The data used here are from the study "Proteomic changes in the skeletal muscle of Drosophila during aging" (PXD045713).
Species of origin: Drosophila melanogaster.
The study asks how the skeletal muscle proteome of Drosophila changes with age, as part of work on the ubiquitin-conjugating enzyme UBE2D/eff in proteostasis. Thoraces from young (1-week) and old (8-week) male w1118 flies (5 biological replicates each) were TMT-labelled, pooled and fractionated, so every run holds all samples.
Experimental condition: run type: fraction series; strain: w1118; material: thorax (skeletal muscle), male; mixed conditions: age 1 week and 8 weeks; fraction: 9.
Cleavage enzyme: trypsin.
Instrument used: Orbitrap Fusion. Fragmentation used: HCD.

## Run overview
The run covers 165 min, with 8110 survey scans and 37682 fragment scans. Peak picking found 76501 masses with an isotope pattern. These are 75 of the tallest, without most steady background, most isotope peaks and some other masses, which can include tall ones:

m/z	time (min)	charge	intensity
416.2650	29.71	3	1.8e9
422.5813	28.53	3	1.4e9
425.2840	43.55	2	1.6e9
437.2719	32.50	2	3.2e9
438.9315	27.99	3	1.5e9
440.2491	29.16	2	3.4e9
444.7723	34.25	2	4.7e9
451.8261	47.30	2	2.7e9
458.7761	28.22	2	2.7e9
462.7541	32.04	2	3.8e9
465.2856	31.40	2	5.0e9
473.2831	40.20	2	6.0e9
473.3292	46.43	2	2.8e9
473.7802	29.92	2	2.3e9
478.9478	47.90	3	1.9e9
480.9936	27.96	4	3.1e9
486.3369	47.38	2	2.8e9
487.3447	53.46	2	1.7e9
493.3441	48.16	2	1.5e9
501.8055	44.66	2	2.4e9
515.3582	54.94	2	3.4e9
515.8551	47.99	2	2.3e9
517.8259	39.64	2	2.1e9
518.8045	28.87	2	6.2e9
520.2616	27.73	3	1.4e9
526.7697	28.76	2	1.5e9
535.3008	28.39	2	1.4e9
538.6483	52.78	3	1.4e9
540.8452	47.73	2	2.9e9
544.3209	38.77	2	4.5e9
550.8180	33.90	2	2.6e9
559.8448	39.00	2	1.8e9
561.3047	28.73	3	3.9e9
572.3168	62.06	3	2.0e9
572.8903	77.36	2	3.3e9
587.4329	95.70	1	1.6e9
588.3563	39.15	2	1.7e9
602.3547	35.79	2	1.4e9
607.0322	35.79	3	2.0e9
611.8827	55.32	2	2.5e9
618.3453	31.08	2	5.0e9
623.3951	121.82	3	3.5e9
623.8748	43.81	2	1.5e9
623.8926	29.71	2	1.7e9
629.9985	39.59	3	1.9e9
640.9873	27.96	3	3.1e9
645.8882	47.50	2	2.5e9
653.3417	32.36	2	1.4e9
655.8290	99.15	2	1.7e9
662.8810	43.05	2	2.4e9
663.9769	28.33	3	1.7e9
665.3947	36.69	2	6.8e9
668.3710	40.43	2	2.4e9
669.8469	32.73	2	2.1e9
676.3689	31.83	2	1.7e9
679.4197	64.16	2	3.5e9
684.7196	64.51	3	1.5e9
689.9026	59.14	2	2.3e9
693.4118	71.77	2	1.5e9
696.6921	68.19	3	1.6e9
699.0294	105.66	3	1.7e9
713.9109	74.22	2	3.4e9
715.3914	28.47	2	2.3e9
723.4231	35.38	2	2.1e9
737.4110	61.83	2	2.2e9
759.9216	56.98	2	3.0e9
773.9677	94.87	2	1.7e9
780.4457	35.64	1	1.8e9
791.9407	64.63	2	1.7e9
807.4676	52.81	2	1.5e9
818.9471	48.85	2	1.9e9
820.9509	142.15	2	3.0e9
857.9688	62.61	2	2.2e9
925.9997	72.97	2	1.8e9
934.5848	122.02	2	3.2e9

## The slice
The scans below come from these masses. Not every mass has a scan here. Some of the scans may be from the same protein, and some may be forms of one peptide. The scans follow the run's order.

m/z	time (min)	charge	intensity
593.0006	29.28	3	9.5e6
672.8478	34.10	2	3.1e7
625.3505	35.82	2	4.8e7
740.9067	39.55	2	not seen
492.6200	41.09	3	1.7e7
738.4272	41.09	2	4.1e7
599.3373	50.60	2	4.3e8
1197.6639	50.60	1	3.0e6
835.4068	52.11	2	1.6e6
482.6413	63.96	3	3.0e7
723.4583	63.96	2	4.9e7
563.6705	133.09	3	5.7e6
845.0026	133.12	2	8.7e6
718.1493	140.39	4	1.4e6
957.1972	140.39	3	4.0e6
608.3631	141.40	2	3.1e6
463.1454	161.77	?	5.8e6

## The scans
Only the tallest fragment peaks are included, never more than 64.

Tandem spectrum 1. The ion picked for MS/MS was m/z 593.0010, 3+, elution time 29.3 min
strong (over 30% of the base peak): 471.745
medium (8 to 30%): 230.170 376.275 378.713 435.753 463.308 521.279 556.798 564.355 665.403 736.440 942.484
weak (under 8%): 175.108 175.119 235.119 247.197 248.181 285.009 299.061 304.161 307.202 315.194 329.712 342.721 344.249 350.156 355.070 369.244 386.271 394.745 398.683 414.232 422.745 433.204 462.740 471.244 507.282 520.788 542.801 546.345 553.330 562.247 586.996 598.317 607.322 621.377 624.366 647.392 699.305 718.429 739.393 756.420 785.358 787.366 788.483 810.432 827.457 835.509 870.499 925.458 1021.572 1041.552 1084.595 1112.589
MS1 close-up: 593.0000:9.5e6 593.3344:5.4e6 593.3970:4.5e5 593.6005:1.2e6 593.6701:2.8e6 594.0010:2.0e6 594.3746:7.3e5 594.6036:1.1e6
Marked peaks: cleaved tag 230.170 | y(1)+ 376.275 | b(5)++ 378.713 | b(1)+ 386.271 | b(6)++ 414.232 | b(7)-H2O++ 462.740 | y(2)+ 463.308 | b(7)++ 471.745 | b(8)++ 521.279 | y(3)-H2O+ 546.345 | b(3)-NH3+ 553.330 | b(9)++ 556.798 | y(3)+ 564.355 | precursor-H2O+++ 586.996 | b(10)-H2O++ 598.317 | b(10)++ 607.322 | b(4)-NH3+ 624.366 | y(4)-H2O+ 647.392 | y(4)+ 665.403 | y(5)-H2O+ 718.429 | y(5)+ 736.440 | b(5)-NH3+ 739.393 | b(5)+ 756.420 | b(6)-NH3+ 810.432 | b(6)+ 827.457 | y(6)+ 835.509 | b(7)-NH3+ 925.458 | b(7)+ 942.484 | y(8)+ 1021.572 | b(8)+ 1041.552 | a(9)+ 1084.595 | b(9)+ 1112.589
Possible identities:
1) (+229.16)-RPSADADVATTSK(+229.16) (0.99)

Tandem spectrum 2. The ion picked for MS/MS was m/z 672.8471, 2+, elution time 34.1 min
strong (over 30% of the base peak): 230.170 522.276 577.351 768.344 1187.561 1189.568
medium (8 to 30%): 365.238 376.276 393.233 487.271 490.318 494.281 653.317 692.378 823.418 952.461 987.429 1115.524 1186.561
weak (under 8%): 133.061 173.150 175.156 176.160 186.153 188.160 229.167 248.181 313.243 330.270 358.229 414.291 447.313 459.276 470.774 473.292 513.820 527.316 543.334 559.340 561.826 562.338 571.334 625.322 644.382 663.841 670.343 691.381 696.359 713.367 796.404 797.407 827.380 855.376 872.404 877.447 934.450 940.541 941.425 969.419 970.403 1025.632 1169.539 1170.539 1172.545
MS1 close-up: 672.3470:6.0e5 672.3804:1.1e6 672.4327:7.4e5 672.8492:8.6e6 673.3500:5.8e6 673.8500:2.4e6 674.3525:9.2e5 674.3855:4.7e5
Marked peaks: cleaved tag 230.170 | a(1)+ 365.238 | y(1)+ 376.276 | b(1)+ 393.233 | y(2)-NH3+ 473.292 | y(2)+ 490.318 | a(2)+ 494.281 | b(2)+ 522.276 | y(3)-H2O+ 559.340 | y(3)+ 577.351 | a(3)+ 625.322 | b(3)+ 653.317 | precursor-H2O++ 663.841 | y(4)+ 692.378 | b(4)+ 768.344 | y(5)+ 823.418 | a(5)+ 827.380 | b(5)+ 855.376 | y(6)-H2O+ 934.450 | a(6)+ 941.425 | y(6)+ 952.461 | b(6)+ 969.419
Possible identities:
1) (+229.16)-YEMDSNK(+229.16) (0.99)

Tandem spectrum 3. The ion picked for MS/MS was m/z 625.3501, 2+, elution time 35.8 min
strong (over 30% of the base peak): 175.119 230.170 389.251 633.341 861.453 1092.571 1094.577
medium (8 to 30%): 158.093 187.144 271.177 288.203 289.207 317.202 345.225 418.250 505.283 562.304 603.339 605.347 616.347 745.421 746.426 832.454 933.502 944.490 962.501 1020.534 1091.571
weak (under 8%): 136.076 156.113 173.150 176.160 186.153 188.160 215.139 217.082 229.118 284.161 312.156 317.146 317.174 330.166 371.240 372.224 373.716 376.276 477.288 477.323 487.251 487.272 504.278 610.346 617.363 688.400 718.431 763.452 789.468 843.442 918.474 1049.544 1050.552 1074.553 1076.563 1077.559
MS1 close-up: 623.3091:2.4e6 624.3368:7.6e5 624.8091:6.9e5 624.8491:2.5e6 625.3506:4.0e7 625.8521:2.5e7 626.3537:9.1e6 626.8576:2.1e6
Marked peaks: y(1)-NH3+ 158.093 | y(1)+ 175.119 | internal TL-CO 187.144 | internal TL 215.139 | internal DT 217.082 | internal ID 229.118 | cleaved tag 230.170 | y(2)-NH3+ 271.177 | y(2)+ 288.203 | a(1)+ 289.207 | internal IDT-H2O 312.156 | internal TSGA 317.146 | b(1)+ 317.202 | internal IDT 330.166 | y(3)-H2O+ 371.240 | y(3)-NH3+ 372.224 | y(3)+ 389.251 | b(2)+ 418.250 | a(3)+ 477.288 | y(4)-NH3+ 487.251 | b(3)-H2O+ 487.272 | y(4)+ 504.278 | b(3)+ 505.283 | b(4)+ 562.304 | a(5)+ 605.347 | precursor-H2O++ 616.347 | y(5)+ 617.363 | b(5)+ 633.341 | y(6)+ 688.400 | a(6)+ 718.431 | y(7)+ 745.421 | b(6)+ 746.426 | y(8)+ 832.454 | b(7)-H2O+ 843.442 | b(7)+ 861.453 | y(9)+ 933.502 | b(8)-H2O+ 944.490 | b(8)+ 962.501
Possible identities:
1) (+229.16)-STSGAIDTLR (0.99)

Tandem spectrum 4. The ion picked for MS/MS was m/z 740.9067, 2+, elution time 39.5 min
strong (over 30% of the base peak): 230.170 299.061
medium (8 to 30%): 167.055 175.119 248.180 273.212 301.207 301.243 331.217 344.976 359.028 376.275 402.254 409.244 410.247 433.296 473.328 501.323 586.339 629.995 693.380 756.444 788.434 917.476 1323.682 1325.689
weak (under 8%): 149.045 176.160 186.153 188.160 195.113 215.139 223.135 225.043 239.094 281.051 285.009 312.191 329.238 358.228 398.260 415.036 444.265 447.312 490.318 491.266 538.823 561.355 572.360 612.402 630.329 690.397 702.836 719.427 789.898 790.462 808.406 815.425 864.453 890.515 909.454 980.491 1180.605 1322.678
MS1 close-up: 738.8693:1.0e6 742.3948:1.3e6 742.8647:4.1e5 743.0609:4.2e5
Marked peaks: cleaved tag 230.170 | a(1)+ 273.212 | b(1)+ 301.207 | y(1)+ 376.275 | b(2)+ 402.254 | y(2)+ 433.296 | a(3)+ 473.328 | b(3)+ 501.323 | b(4)+ 572.360 | y(4)+ 693.380 | b(6)+ 788.434 | y(5)+ 808.406 | y(6)+ 909.454 | b(7)+ 917.476 | y(7)+ 980.491 | y(9)+ 1180.605
Possible identities:
1) (+229.16)-ATVATDEMGK(+229.16) (0.99)

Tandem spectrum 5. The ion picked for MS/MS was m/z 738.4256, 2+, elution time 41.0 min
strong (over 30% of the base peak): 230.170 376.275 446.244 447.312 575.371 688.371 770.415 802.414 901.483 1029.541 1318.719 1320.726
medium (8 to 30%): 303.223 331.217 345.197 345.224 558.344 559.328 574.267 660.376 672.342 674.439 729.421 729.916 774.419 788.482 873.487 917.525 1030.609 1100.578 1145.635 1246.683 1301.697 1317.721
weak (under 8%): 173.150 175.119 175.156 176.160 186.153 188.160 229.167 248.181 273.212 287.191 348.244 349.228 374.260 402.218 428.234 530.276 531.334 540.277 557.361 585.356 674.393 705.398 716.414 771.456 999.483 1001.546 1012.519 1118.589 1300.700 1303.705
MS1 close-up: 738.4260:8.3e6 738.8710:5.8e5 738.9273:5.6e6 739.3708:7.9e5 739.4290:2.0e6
Marked peaks: cleaved tag 230.170 | a(1)+ 303.223 | b(1)+ 331.217 | y(1)+ 376.275 | b(2)-H2O+ 428.234 | b(2)+ 446.244 | y(2)+ 447.312 | a(3)+ 531.334 | y(3)-H2O+ 557.361 | y(3)-NH3+ 558.344 | b(3)+ 559.328 | y(3)+ 575.371 | a(4)+ 660.376 | y(4)+ 674.439 | b(4)+ 688.371 | precursor-H2O++ 729.421 | precursor-NH3++ 729.916 | y(5)-NH3+ 771.456 | a(5)+ 774.419 | y(5)+ 788.482 | b(5)+ 802.414 | a(6)+ 873.487 | b(6)+ 901.483 | y(6)+ 917.525 | a(7)+ 1001.546 | b(7)-NH3+ 1012.519 | b(7)+ 1029.541 | y(7)+ 1030.609 | b(8)+ 1100.578 | y(8)+ 1145.635
Possible identities:
1) (+229.16)-TDLENVQAK(+229.16) (0.99)

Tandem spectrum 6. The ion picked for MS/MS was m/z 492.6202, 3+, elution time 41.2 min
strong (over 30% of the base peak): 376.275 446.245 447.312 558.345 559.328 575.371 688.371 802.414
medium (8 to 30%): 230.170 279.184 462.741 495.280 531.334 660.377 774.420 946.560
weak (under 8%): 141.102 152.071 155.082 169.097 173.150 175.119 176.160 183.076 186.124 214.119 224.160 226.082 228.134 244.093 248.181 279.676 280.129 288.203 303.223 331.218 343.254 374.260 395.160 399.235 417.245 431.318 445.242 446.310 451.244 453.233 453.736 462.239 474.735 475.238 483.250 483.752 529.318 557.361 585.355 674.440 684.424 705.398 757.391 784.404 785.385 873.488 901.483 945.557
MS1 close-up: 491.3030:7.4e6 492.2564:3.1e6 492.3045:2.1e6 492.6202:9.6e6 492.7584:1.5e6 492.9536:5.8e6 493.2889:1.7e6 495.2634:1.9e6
The same neutral mass as scan 5, at another charge and at about the same time. The peaks in common include scan 5's b(3)+, b(4)+, b(5)+, b(6)+, y(1)+, y(2)+, y(3)+ and y(4)+.
Marked peaks: internal NV-CO 186.124 | internal NV 214.119 | y(2)++ 224.160 | internal EN-H2O 226.082 | internal VQ 228.134 | cleaved tag 230.170 | internal EN 244.093 | y(3)-NH3++ 279.676 | a(1)+ 303.223 | b(1)+ 331.218 | y(1)+ 376.275 | b(2)+ 446.245 | y(2)+ 447.312 | a(3)+ 531.334 | y(3)-H2O+ 557.361 | y(3)-NH3+ 558.345 | b(3)+ 559.328 | y(3)+ 575.371 | a(4)+ 660.377 | y(4)+ 674.440 | b(4)+ 688.371 | a(5)+ 774.420 | b(5)-H2O+ 784.404 | b(5)-NH3+ 785.385 | b(5)+ 802.414 | a(6)+ 873.488 | b(6)+ 901.483
Possible identities:
1) (+229.16)-TDLENVQAK(+229.16) (0.99)

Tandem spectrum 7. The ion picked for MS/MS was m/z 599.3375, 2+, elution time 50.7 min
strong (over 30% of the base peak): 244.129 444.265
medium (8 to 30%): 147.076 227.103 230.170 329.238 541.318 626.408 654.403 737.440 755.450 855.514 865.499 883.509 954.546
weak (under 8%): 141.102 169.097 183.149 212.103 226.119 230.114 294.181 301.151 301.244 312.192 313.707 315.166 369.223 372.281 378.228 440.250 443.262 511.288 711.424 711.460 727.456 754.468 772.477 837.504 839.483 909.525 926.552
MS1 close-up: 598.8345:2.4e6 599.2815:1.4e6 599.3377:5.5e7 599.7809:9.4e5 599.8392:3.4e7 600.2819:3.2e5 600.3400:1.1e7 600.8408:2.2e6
Marked peaks: internal AP-CO 141.102 | y(1)+ 147.076 | internal AP 169.097 | internal TQ-H2O 212.103 | y(2)-H2O+ 226.119 | y(2)-NH3+ 227.103 | internal TQ 230.114 | cleaved tag 230.170 | y(2)+ 244.129 | internal PIT-H2O 294.181 | internal TQA 301.151 | a(1)+ 301.244 | internal PIT 312.192 | y(3)+ 315.166 | b(1)+ 329.238 | internal PITQ 440.250 | b(2)+ 444.265 | internal PITQA 511.288 | b(3)+ 541.318 | a(4)+ 626.408 | b(4)+ 654.403 | a(5)+ 727.456 | b(5)-H2O+ 737.440 | b(5)+ 755.450 | a(6)+ 855.514 | b(6)-H2O+ 865.499 | b(6)+ 883.509 | a(7)+ 926.552 | b(7)+ 954.546
Possible identities:
1) (+229.16)-VDPITQAPQ (0.99)

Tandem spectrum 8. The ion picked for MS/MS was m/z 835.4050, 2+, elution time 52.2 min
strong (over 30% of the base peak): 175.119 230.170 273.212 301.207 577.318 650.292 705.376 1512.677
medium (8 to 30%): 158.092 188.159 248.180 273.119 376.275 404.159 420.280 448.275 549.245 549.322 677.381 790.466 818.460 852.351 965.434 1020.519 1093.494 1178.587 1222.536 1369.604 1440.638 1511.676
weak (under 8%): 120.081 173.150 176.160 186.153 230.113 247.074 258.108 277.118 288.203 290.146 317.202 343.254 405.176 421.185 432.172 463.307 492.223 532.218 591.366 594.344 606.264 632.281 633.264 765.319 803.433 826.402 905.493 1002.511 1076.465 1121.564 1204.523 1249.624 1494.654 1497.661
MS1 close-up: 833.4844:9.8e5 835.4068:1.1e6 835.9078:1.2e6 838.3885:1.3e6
Marked peaks: Imm-F 120.081 | y(1)-NH3+ 158.092 | y(1)+ 175.119 | internal TGA 230.113 | cleaved tag 230.170 | internal MD 247.074 | internal EQ 258.108 | y(2)-NH3+ 273.119 | a(1)+ 273.212 | internal FE 277.118 | y(2)+ 290.146 | b(1)+ 301.207 | y(3)-NH3+ 404.159 | internal FEQ 405.176 | a(2)+ 420.280 | y(3)+ 421.185 | b(2)+ 448.275 | y(4)+ 492.223 | y(5)-NH3+ 532.218 | y(5)+ 549.245 | a(3)+ 549.322 | b(3)+ 577.318 | y(6)-H2O+ 632.281 | y(6)-NH3+ 633.264 | y(6)+ 650.292 | a(4)+ 677.381 | b(4)+ 705.376 | y(7)+ 765.319 | a(5)+ 790.466 | b(5)+ 818.460 | precursor-H2O++ 826.402 | y(8)+ 852.351 | b(6)+ 905.493 | y(9)+ 965.434 | b(7)-H2O+ 1002.511 | b(7)+ 1020.519 | y(10)-NH3+ 1076.465 | y(10)+ 1093.494 | b(8)+ 1121.564 | b(9)+ 1178.587 | y(11)-H2O+ 1204.523 | y(11)+ 1222.536 | b(10)+ 1249.624 | y(12)+ 1369.604
Possible identities:
1) (+229.16)-AFEQISDTGAMDR (0.99)

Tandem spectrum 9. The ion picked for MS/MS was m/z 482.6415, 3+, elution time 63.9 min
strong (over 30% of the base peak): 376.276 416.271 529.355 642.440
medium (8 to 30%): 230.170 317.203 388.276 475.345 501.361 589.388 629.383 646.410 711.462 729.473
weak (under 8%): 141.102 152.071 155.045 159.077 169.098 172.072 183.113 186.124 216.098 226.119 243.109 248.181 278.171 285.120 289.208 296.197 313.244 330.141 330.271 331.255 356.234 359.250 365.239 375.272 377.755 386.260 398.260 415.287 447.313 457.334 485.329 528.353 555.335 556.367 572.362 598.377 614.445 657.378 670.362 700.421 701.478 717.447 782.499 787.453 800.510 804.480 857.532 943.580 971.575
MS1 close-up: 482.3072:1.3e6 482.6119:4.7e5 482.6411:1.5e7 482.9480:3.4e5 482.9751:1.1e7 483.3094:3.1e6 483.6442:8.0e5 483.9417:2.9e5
Marked peaks: internal SA 159.077 | internal GN 172.072 | internal SAG 216.098 | cleaved tag 230.170 | internal AGN 243.109 | a(1)+ 289.208 | b(1)+ 317.203 | internal SAGN 330.141 | y(1)-NH3+ 359.250 | y(1)+ 376.276 | a(2)+ 388.276 | b(2)-H2O+ 398.260 | b(2)+ 416.271 | y(2)-H2O+ 457.334 | y(2)+ 475.345 | a(3)+ 501.361 | b(3)+ 529.355 | y(3)-NH3+ 572.362 | y(3)+ 589.388 | a(4)+ 614.445 | y(4)-NH3+ 629.383 | b(4)+ 642.440 | y(4)+ 646.410 | y(5)-NH3+ 700.421 | a(5)+ 701.478 | b(5)-H2O+ 711.462 | y(5)+ 717.447 | b(5)+ 729.473 | b(6)-H2O+ 782.499 | y(6)-NH3+ 787.453 | b(6)+ 800.510 | y(6)+ 804.480 | b(7)+ 857.532 | a(8)+ 943.580 | b(8)+ 971.575
Possible identities:
1) (+229.16)-SVLISAGNVK(+229.16) (0.99)

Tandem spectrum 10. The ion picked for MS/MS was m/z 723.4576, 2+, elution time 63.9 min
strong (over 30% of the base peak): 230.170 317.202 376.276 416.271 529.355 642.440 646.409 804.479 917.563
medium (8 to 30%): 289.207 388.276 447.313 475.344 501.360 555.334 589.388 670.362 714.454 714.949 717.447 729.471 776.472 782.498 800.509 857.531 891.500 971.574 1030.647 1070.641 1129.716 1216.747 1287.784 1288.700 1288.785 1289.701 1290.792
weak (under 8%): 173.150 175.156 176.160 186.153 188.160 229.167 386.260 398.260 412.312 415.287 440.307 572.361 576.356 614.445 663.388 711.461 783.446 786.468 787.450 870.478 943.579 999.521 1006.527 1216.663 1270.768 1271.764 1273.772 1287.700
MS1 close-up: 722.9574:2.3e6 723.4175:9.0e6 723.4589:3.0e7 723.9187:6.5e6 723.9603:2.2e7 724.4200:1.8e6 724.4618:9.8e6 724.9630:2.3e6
The same neutral mass as scan 9, in a different charge state and at about the same time. Recurring here: scan 9's b(7)+, b(8)+, y(1)+, y(2)+, y(3)+, y(4)+, y(5)+ and y(6)+.
Marked peaks: cleaved tag 230.170 | a(1)+ 289.207 | b(1)+ 317.202 | y(1)+ 376.276 | a(2)+ 388.276 | b(2)-H2O+ 398.260 | b(2)+ 416.271 | y(2)+ 475.344 | a(3)+ 501.360 | b(3)+ 529.355 | y(3)-NH3+ 572.361 | y(3)+ 589.388 | a(4)+ 614.445 | b(4)+ 642.440 | y(4)+ 646.409 | b(5)-H2O+ 711.461 | precursor-H2O++ 714.454 | precursor-NH3++ 714.949 | y(5)+ 717.447 | b(5)+ 729.471 | b(6)-H2O+ 782.498 | y(6)-H2O+ 786.468 | y(6)-NH3+ 787.450 | b(6)+ 800.509 | y(6)+ 804.479 | b(7)+ 857.531 | y(7)+ 917.563 | a(8)+ 943.579 | b(8)+ 971.574 | y(8)+ 1030.647 | b(9)+ 1070.641 | y(9)+ 1129.716
Possible identities:
1) (+229.16)-SVLISAGNVK(+229.16) (0.99)

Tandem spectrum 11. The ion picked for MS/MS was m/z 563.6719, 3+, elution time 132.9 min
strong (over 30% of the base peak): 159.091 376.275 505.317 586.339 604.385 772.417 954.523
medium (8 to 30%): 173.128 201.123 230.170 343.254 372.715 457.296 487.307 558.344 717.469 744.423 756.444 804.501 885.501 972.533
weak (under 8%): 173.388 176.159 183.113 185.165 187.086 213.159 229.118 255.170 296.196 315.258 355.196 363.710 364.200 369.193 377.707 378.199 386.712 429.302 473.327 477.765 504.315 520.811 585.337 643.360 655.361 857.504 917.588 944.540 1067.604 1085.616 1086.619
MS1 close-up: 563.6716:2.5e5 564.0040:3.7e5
Marked peaks: Imm-W 159.091 | internal LS-CO 173.128 | internal LS-H2O 183.113 | internal LV-CO 185.165 | internal LS 201.123 | internal LV 213.159 | internal VE 229.118 | cleaved tag 230.170 | a(1)+ 315.258 | b(1)+ 343.254 | y(1)+ 376.275 | a(2)+ 429.302 | b(2)+ 457.296 | y(2)-H2O+ 487.307 | y(2)+ 505.317 | a(3)+ 558.344 | b(3)+ 586.339 | y(3)+ 604.385 | y(4)+ 717.469 | a(4)+ 744.423 | b(4)+ 772.417 | y(5)+ 804.501 | a(5)+ 857.504 | b(5)+ 885.501 | y(6)+ 917.588 | a(6)+ 944.540 | b(6)-H2O+ 954.523 | b(6)+ 972.533 | b(7)-H2O+ 1067.604 | b(7)+ 1085.616 | b(7)+ M+1 1086.619
Possible identities:
1) (+229.16)-INEWLSLVEK(+229.16) (0.99)

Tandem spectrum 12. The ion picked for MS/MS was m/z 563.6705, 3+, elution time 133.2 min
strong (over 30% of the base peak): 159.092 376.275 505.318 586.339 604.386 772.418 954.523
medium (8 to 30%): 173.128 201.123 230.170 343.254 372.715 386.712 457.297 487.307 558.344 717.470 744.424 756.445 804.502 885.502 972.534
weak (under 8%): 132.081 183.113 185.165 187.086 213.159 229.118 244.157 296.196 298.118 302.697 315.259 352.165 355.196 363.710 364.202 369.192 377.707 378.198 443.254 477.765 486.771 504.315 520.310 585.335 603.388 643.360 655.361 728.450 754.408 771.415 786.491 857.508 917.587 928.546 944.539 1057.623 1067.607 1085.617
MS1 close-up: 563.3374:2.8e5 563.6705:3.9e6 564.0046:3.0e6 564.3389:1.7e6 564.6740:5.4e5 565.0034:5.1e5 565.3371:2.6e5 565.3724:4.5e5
Same precursor as scan 11 and at about the same time. Shared peaks include scan 11's b(6)+, b(7)+, y(1)+, y(2)+, y(3)+, y(4)+, y(5)+ and y(6)+.
Marked peaks: Imm-W 159.092 | internal LS-CO 173.128 | internal LS-H2O 183.113 | internal LV-CO 185.165 | internal LS 201.123 | internal LV 213.159 | internal VE 229.118 | cleaved tag 230.170 | y(2)-H2O++ 244.157 | y(3)++ 302.697 | a(1)+ 315.259 | b(1)+ 343.254 | y(1)+ 376.275 | b(2)+ 457.297 | y(2)-H2O+ 487.307 | y(2)+ 505.318 | a(3)+ 558.344 | b(3)+ 586.339 | y(3)+ 604.386 | y(4)+ 717.470 | a(4)+ 744.424 | b(4)-H2O+ 754.408 | b(4)+ 772.418 | y(5)-H2O+ 786.491 | y(5)+ 804.502 | a(5)+ 857.508 | b(5)+ 885.502 | y(6)+ 917.587 | a(6)+ 944.539 | b(6)-H2O+ 954.523 | b(6)+ 972.534 | a(7)+ 1057.623 | b(7)-H2O+ 1067.607 | b(7)+ 1085.617
Possible identities:
1) (+229.16)-INEWLSLVEK(+229.16) (0.99)

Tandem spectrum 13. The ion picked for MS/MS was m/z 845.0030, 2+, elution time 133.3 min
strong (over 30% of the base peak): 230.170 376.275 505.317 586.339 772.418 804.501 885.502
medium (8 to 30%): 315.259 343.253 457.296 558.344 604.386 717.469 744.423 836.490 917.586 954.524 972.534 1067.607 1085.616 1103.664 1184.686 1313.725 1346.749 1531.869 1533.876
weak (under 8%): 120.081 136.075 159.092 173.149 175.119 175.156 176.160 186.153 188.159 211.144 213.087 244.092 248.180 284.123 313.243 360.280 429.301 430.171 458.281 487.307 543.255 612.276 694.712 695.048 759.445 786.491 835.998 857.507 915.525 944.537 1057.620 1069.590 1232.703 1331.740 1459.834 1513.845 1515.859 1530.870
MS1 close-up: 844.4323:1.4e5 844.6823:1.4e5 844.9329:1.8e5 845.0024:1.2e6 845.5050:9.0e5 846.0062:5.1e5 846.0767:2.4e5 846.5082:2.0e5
Same neutral mass as scan 12, in a different charge state and at about the same time. The peaks in common include that scan's b(6)+, b(7)+, y(1)+, y(2)+, y(3)+, y(4)+, y(5)+ and y(6)+.
Marked peaks: Imm-W 159.092 | cleaved tag 230.170 | internal NE 244.092 | a(1)+ 315.259 | b(1)+ 343.253 | y(1)+ 376.275 | a(2)+ 429.301 | internal NEW 430.171 | b(2)+ 457.296 | y(2)-H2O+ 487.307 | y(2)+ 505.317 | internal NEWL 543.255 | a(3)+ 558.344 | b(3)+ 586.339 | y(3)+ 604.386 | y(4)+ 717.469 | a(4)+ 744.423 | b(4)+ 772.418 | y(5)-H2O+ 786.491 | y(5)+ 804.501 | precursor-H2O++ 835.998 | precursor-NH3++ 836.490 | a(5)+ 857.507 | b(5)+ 885.502 | y(6)+ 917.586 | a(6)+ 944.537 | b(6)-H2O+ 954.524 | b(6)+ 972.534 | a(7)+ 1057.620 | b(7)-H2O+ 1067.607 | b(7)+ 1085.616 | y(7)+ 1103.664 | b(8)+ 1184.686 | y(8)+ 1232.703 | b(9)+ 1313.725 | y(9)+ 1346.749
Possible identities:
1) (+229.16)-INEWLSLVEK(+229.16) (0.99)

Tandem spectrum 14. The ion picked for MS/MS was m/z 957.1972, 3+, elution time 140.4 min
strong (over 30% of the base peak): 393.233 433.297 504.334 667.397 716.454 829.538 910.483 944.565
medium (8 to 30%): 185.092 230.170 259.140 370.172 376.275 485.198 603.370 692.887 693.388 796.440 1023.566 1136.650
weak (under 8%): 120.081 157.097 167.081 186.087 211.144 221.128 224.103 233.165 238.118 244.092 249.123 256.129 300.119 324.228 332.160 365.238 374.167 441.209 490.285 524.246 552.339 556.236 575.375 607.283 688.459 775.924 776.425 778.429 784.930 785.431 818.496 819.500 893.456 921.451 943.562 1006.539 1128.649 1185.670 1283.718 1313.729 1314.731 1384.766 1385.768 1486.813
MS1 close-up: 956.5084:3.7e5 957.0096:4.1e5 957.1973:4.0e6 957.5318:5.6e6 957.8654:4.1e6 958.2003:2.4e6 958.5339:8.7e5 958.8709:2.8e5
Marked peaks: Imm-F 120.081 | internal PS-CO 157.097 | internal PS-H2O 167.081 | internal PS 185.092 | internal GQ 186.087 | internal PL 211.144 | internal TF-CO 221.128 | cleaved tag 230.170 | internal NE 244.092 | internal TF 249.123 | internal DPS 300.119 | internal PLI 324.228 | a(1)+ 365.238 | internal PSGQ 370.172 | y(1)+ 376.275 | b(1)+ 393.233 | y(2)+ 433.297 | internal PSGQA 441.209 | b(2)+ 490.285 | y(3)+ 504.334 | internal PLIID 552.339 | a(3)+ 575.375 | b(3)+ 603.370 | y(4)+ 667.397 | a(4)+ 688.459 | y(10)++ 692.887 | y(10)++ M+1 693.388 | b(4)+ 716.454 | y(5)-H2O+ 778.429 | y(5)+ 796.440 | b(5)+ 829.538 | y(6)-NH3+ 893.456 | y(6)+ 910.483 | b(6)+ 944.565 | y(7)-NH3+ 1006.539 | y(7)+ 1023.566 | b(8)+ 1128.649 | y(8)+ 1136.650 | b(9)+ 1185.670 | y(9)+ 1283.718 | b(10)+ 1313.729 | b(10)+ M+1 1314.731 | b(11)+ 1384.766 | b(11)+ M+1 1385.768
Possible identities:
1) (+229.16)-YPLIIDPSGQATTFLLNEYAGK(+229.16) (0.99)

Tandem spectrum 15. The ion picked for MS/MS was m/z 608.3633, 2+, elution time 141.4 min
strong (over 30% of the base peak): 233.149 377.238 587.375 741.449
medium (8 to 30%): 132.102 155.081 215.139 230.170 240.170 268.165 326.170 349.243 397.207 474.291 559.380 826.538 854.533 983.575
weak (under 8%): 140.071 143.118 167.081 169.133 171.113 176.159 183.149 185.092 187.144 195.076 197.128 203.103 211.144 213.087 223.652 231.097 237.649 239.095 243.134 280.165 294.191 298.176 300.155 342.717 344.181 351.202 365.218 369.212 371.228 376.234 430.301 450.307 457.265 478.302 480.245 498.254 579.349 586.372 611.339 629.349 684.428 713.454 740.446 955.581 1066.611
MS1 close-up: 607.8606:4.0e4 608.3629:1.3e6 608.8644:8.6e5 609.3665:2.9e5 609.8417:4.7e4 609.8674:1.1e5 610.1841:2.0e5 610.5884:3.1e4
Marked peaks: y(1)+ 132.102 | internal GL-CO 143.118 | internal PG 155.081 | internal GL 171.113 | internal PL-CO 183.149 | internal ET-CO 203.103 | internal PL 211.144 | internal ET-H2O 213.087 | y(2)-H2O+ 215.139 | cleaved tag 230.170 | internal ET 231.097 | y(2)+ 233.149 | internal LE 243.134 | internal LPG 268.165 | internal GLE 300.155 | y(3)-H2O+ 344.181 | a(1)+ 349.243 | internal PLPG 365.218 | b(1)+ 377.238 | internal PGLE 397.207 | y(4)-H2O+ 457.265 | b(2)+ 474.291 | internal PLPGL 478.302 | internal PGLET 498.254 | a(3)+ 559.380 | b(3)+ 587.375 | y(6)-H2O+ 611.339 | y(6)+ 629.349 | b(4)+ 684.428 | a(5)+ 713.454 | b(5)+ 741.449 | a(6)+ 826.538 | b(6)+ 854.533 | a(7)+ 955.581 | b(7)+ 983.575 | b(8)-H2O+ 1066.611
Possible identities:
1) (+229.16)-FPLPGLETL (0.99)

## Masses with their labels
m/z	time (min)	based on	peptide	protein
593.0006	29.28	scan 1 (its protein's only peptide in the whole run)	(+229.16)-RPSADADVATTSK(+229.16)	Fcp1 (rests on one peptide)
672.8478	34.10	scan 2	(+229.16)-YEMDSNK(+229.16)	Dhc64C
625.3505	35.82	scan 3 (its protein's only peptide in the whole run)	(+229.16)-STSGAIDTLR	mRRF1 (rests on one peptide)
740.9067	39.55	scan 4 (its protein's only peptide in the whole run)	(+229.16)-ATVATDEMGK(+229.16)	Oatp30B (rests on one peptide)
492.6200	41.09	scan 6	(+229.16)-TDLENVQAK(+229.16)	Dhc64C
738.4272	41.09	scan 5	(+229.16)-TDLENVQAK(+229.16)	Dhc64C
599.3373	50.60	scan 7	(+229.16)-VDPITQAPQ	ATPsynCF6
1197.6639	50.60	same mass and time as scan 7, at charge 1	(+229.16)-VDPITQAPQ	ATPsynCF6
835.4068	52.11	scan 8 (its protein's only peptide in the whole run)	(+229.16)-AFEQISDTGAMDR	LP02352p (Q9VD22) (rests on one peptide)
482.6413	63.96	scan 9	(+229.16)-SVLISAGNVK(+229.16)	Dhc64C
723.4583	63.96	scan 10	(+229.16)-SVLISAGNVK(+229.16)	Dhc64C
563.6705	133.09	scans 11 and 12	(+229.16)-INEWLSLVEK(+229.16)	Dhc64C
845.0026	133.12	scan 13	(+229.16)-INEWLSLVEK(+229.16)	Dhc64C
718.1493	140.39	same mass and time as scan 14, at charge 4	(+229.16)-YPLIIDPSGQATTFLLNEYAGK(+229.16)	Dhc64C
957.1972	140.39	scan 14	(+229.16)-YPLIIDPSGQATTFLLNEYAGK(+229.16)	Dhc64C
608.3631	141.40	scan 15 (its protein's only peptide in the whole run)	(+229.16)-FPLPGLETL	Shmt (rests on one peptide)
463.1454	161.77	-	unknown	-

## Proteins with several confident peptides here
- Scans 2, 5, 6, 9, 10, 11, 12, 13 and 14: 5 peptides of Dynein heavy chain, cytoplasmic (Dhc64C, P37276). These scans cover residues 1688-1697, 1973-1979, 2080-2089, 3449-3457 and 3572-3593 of its 4639 residues.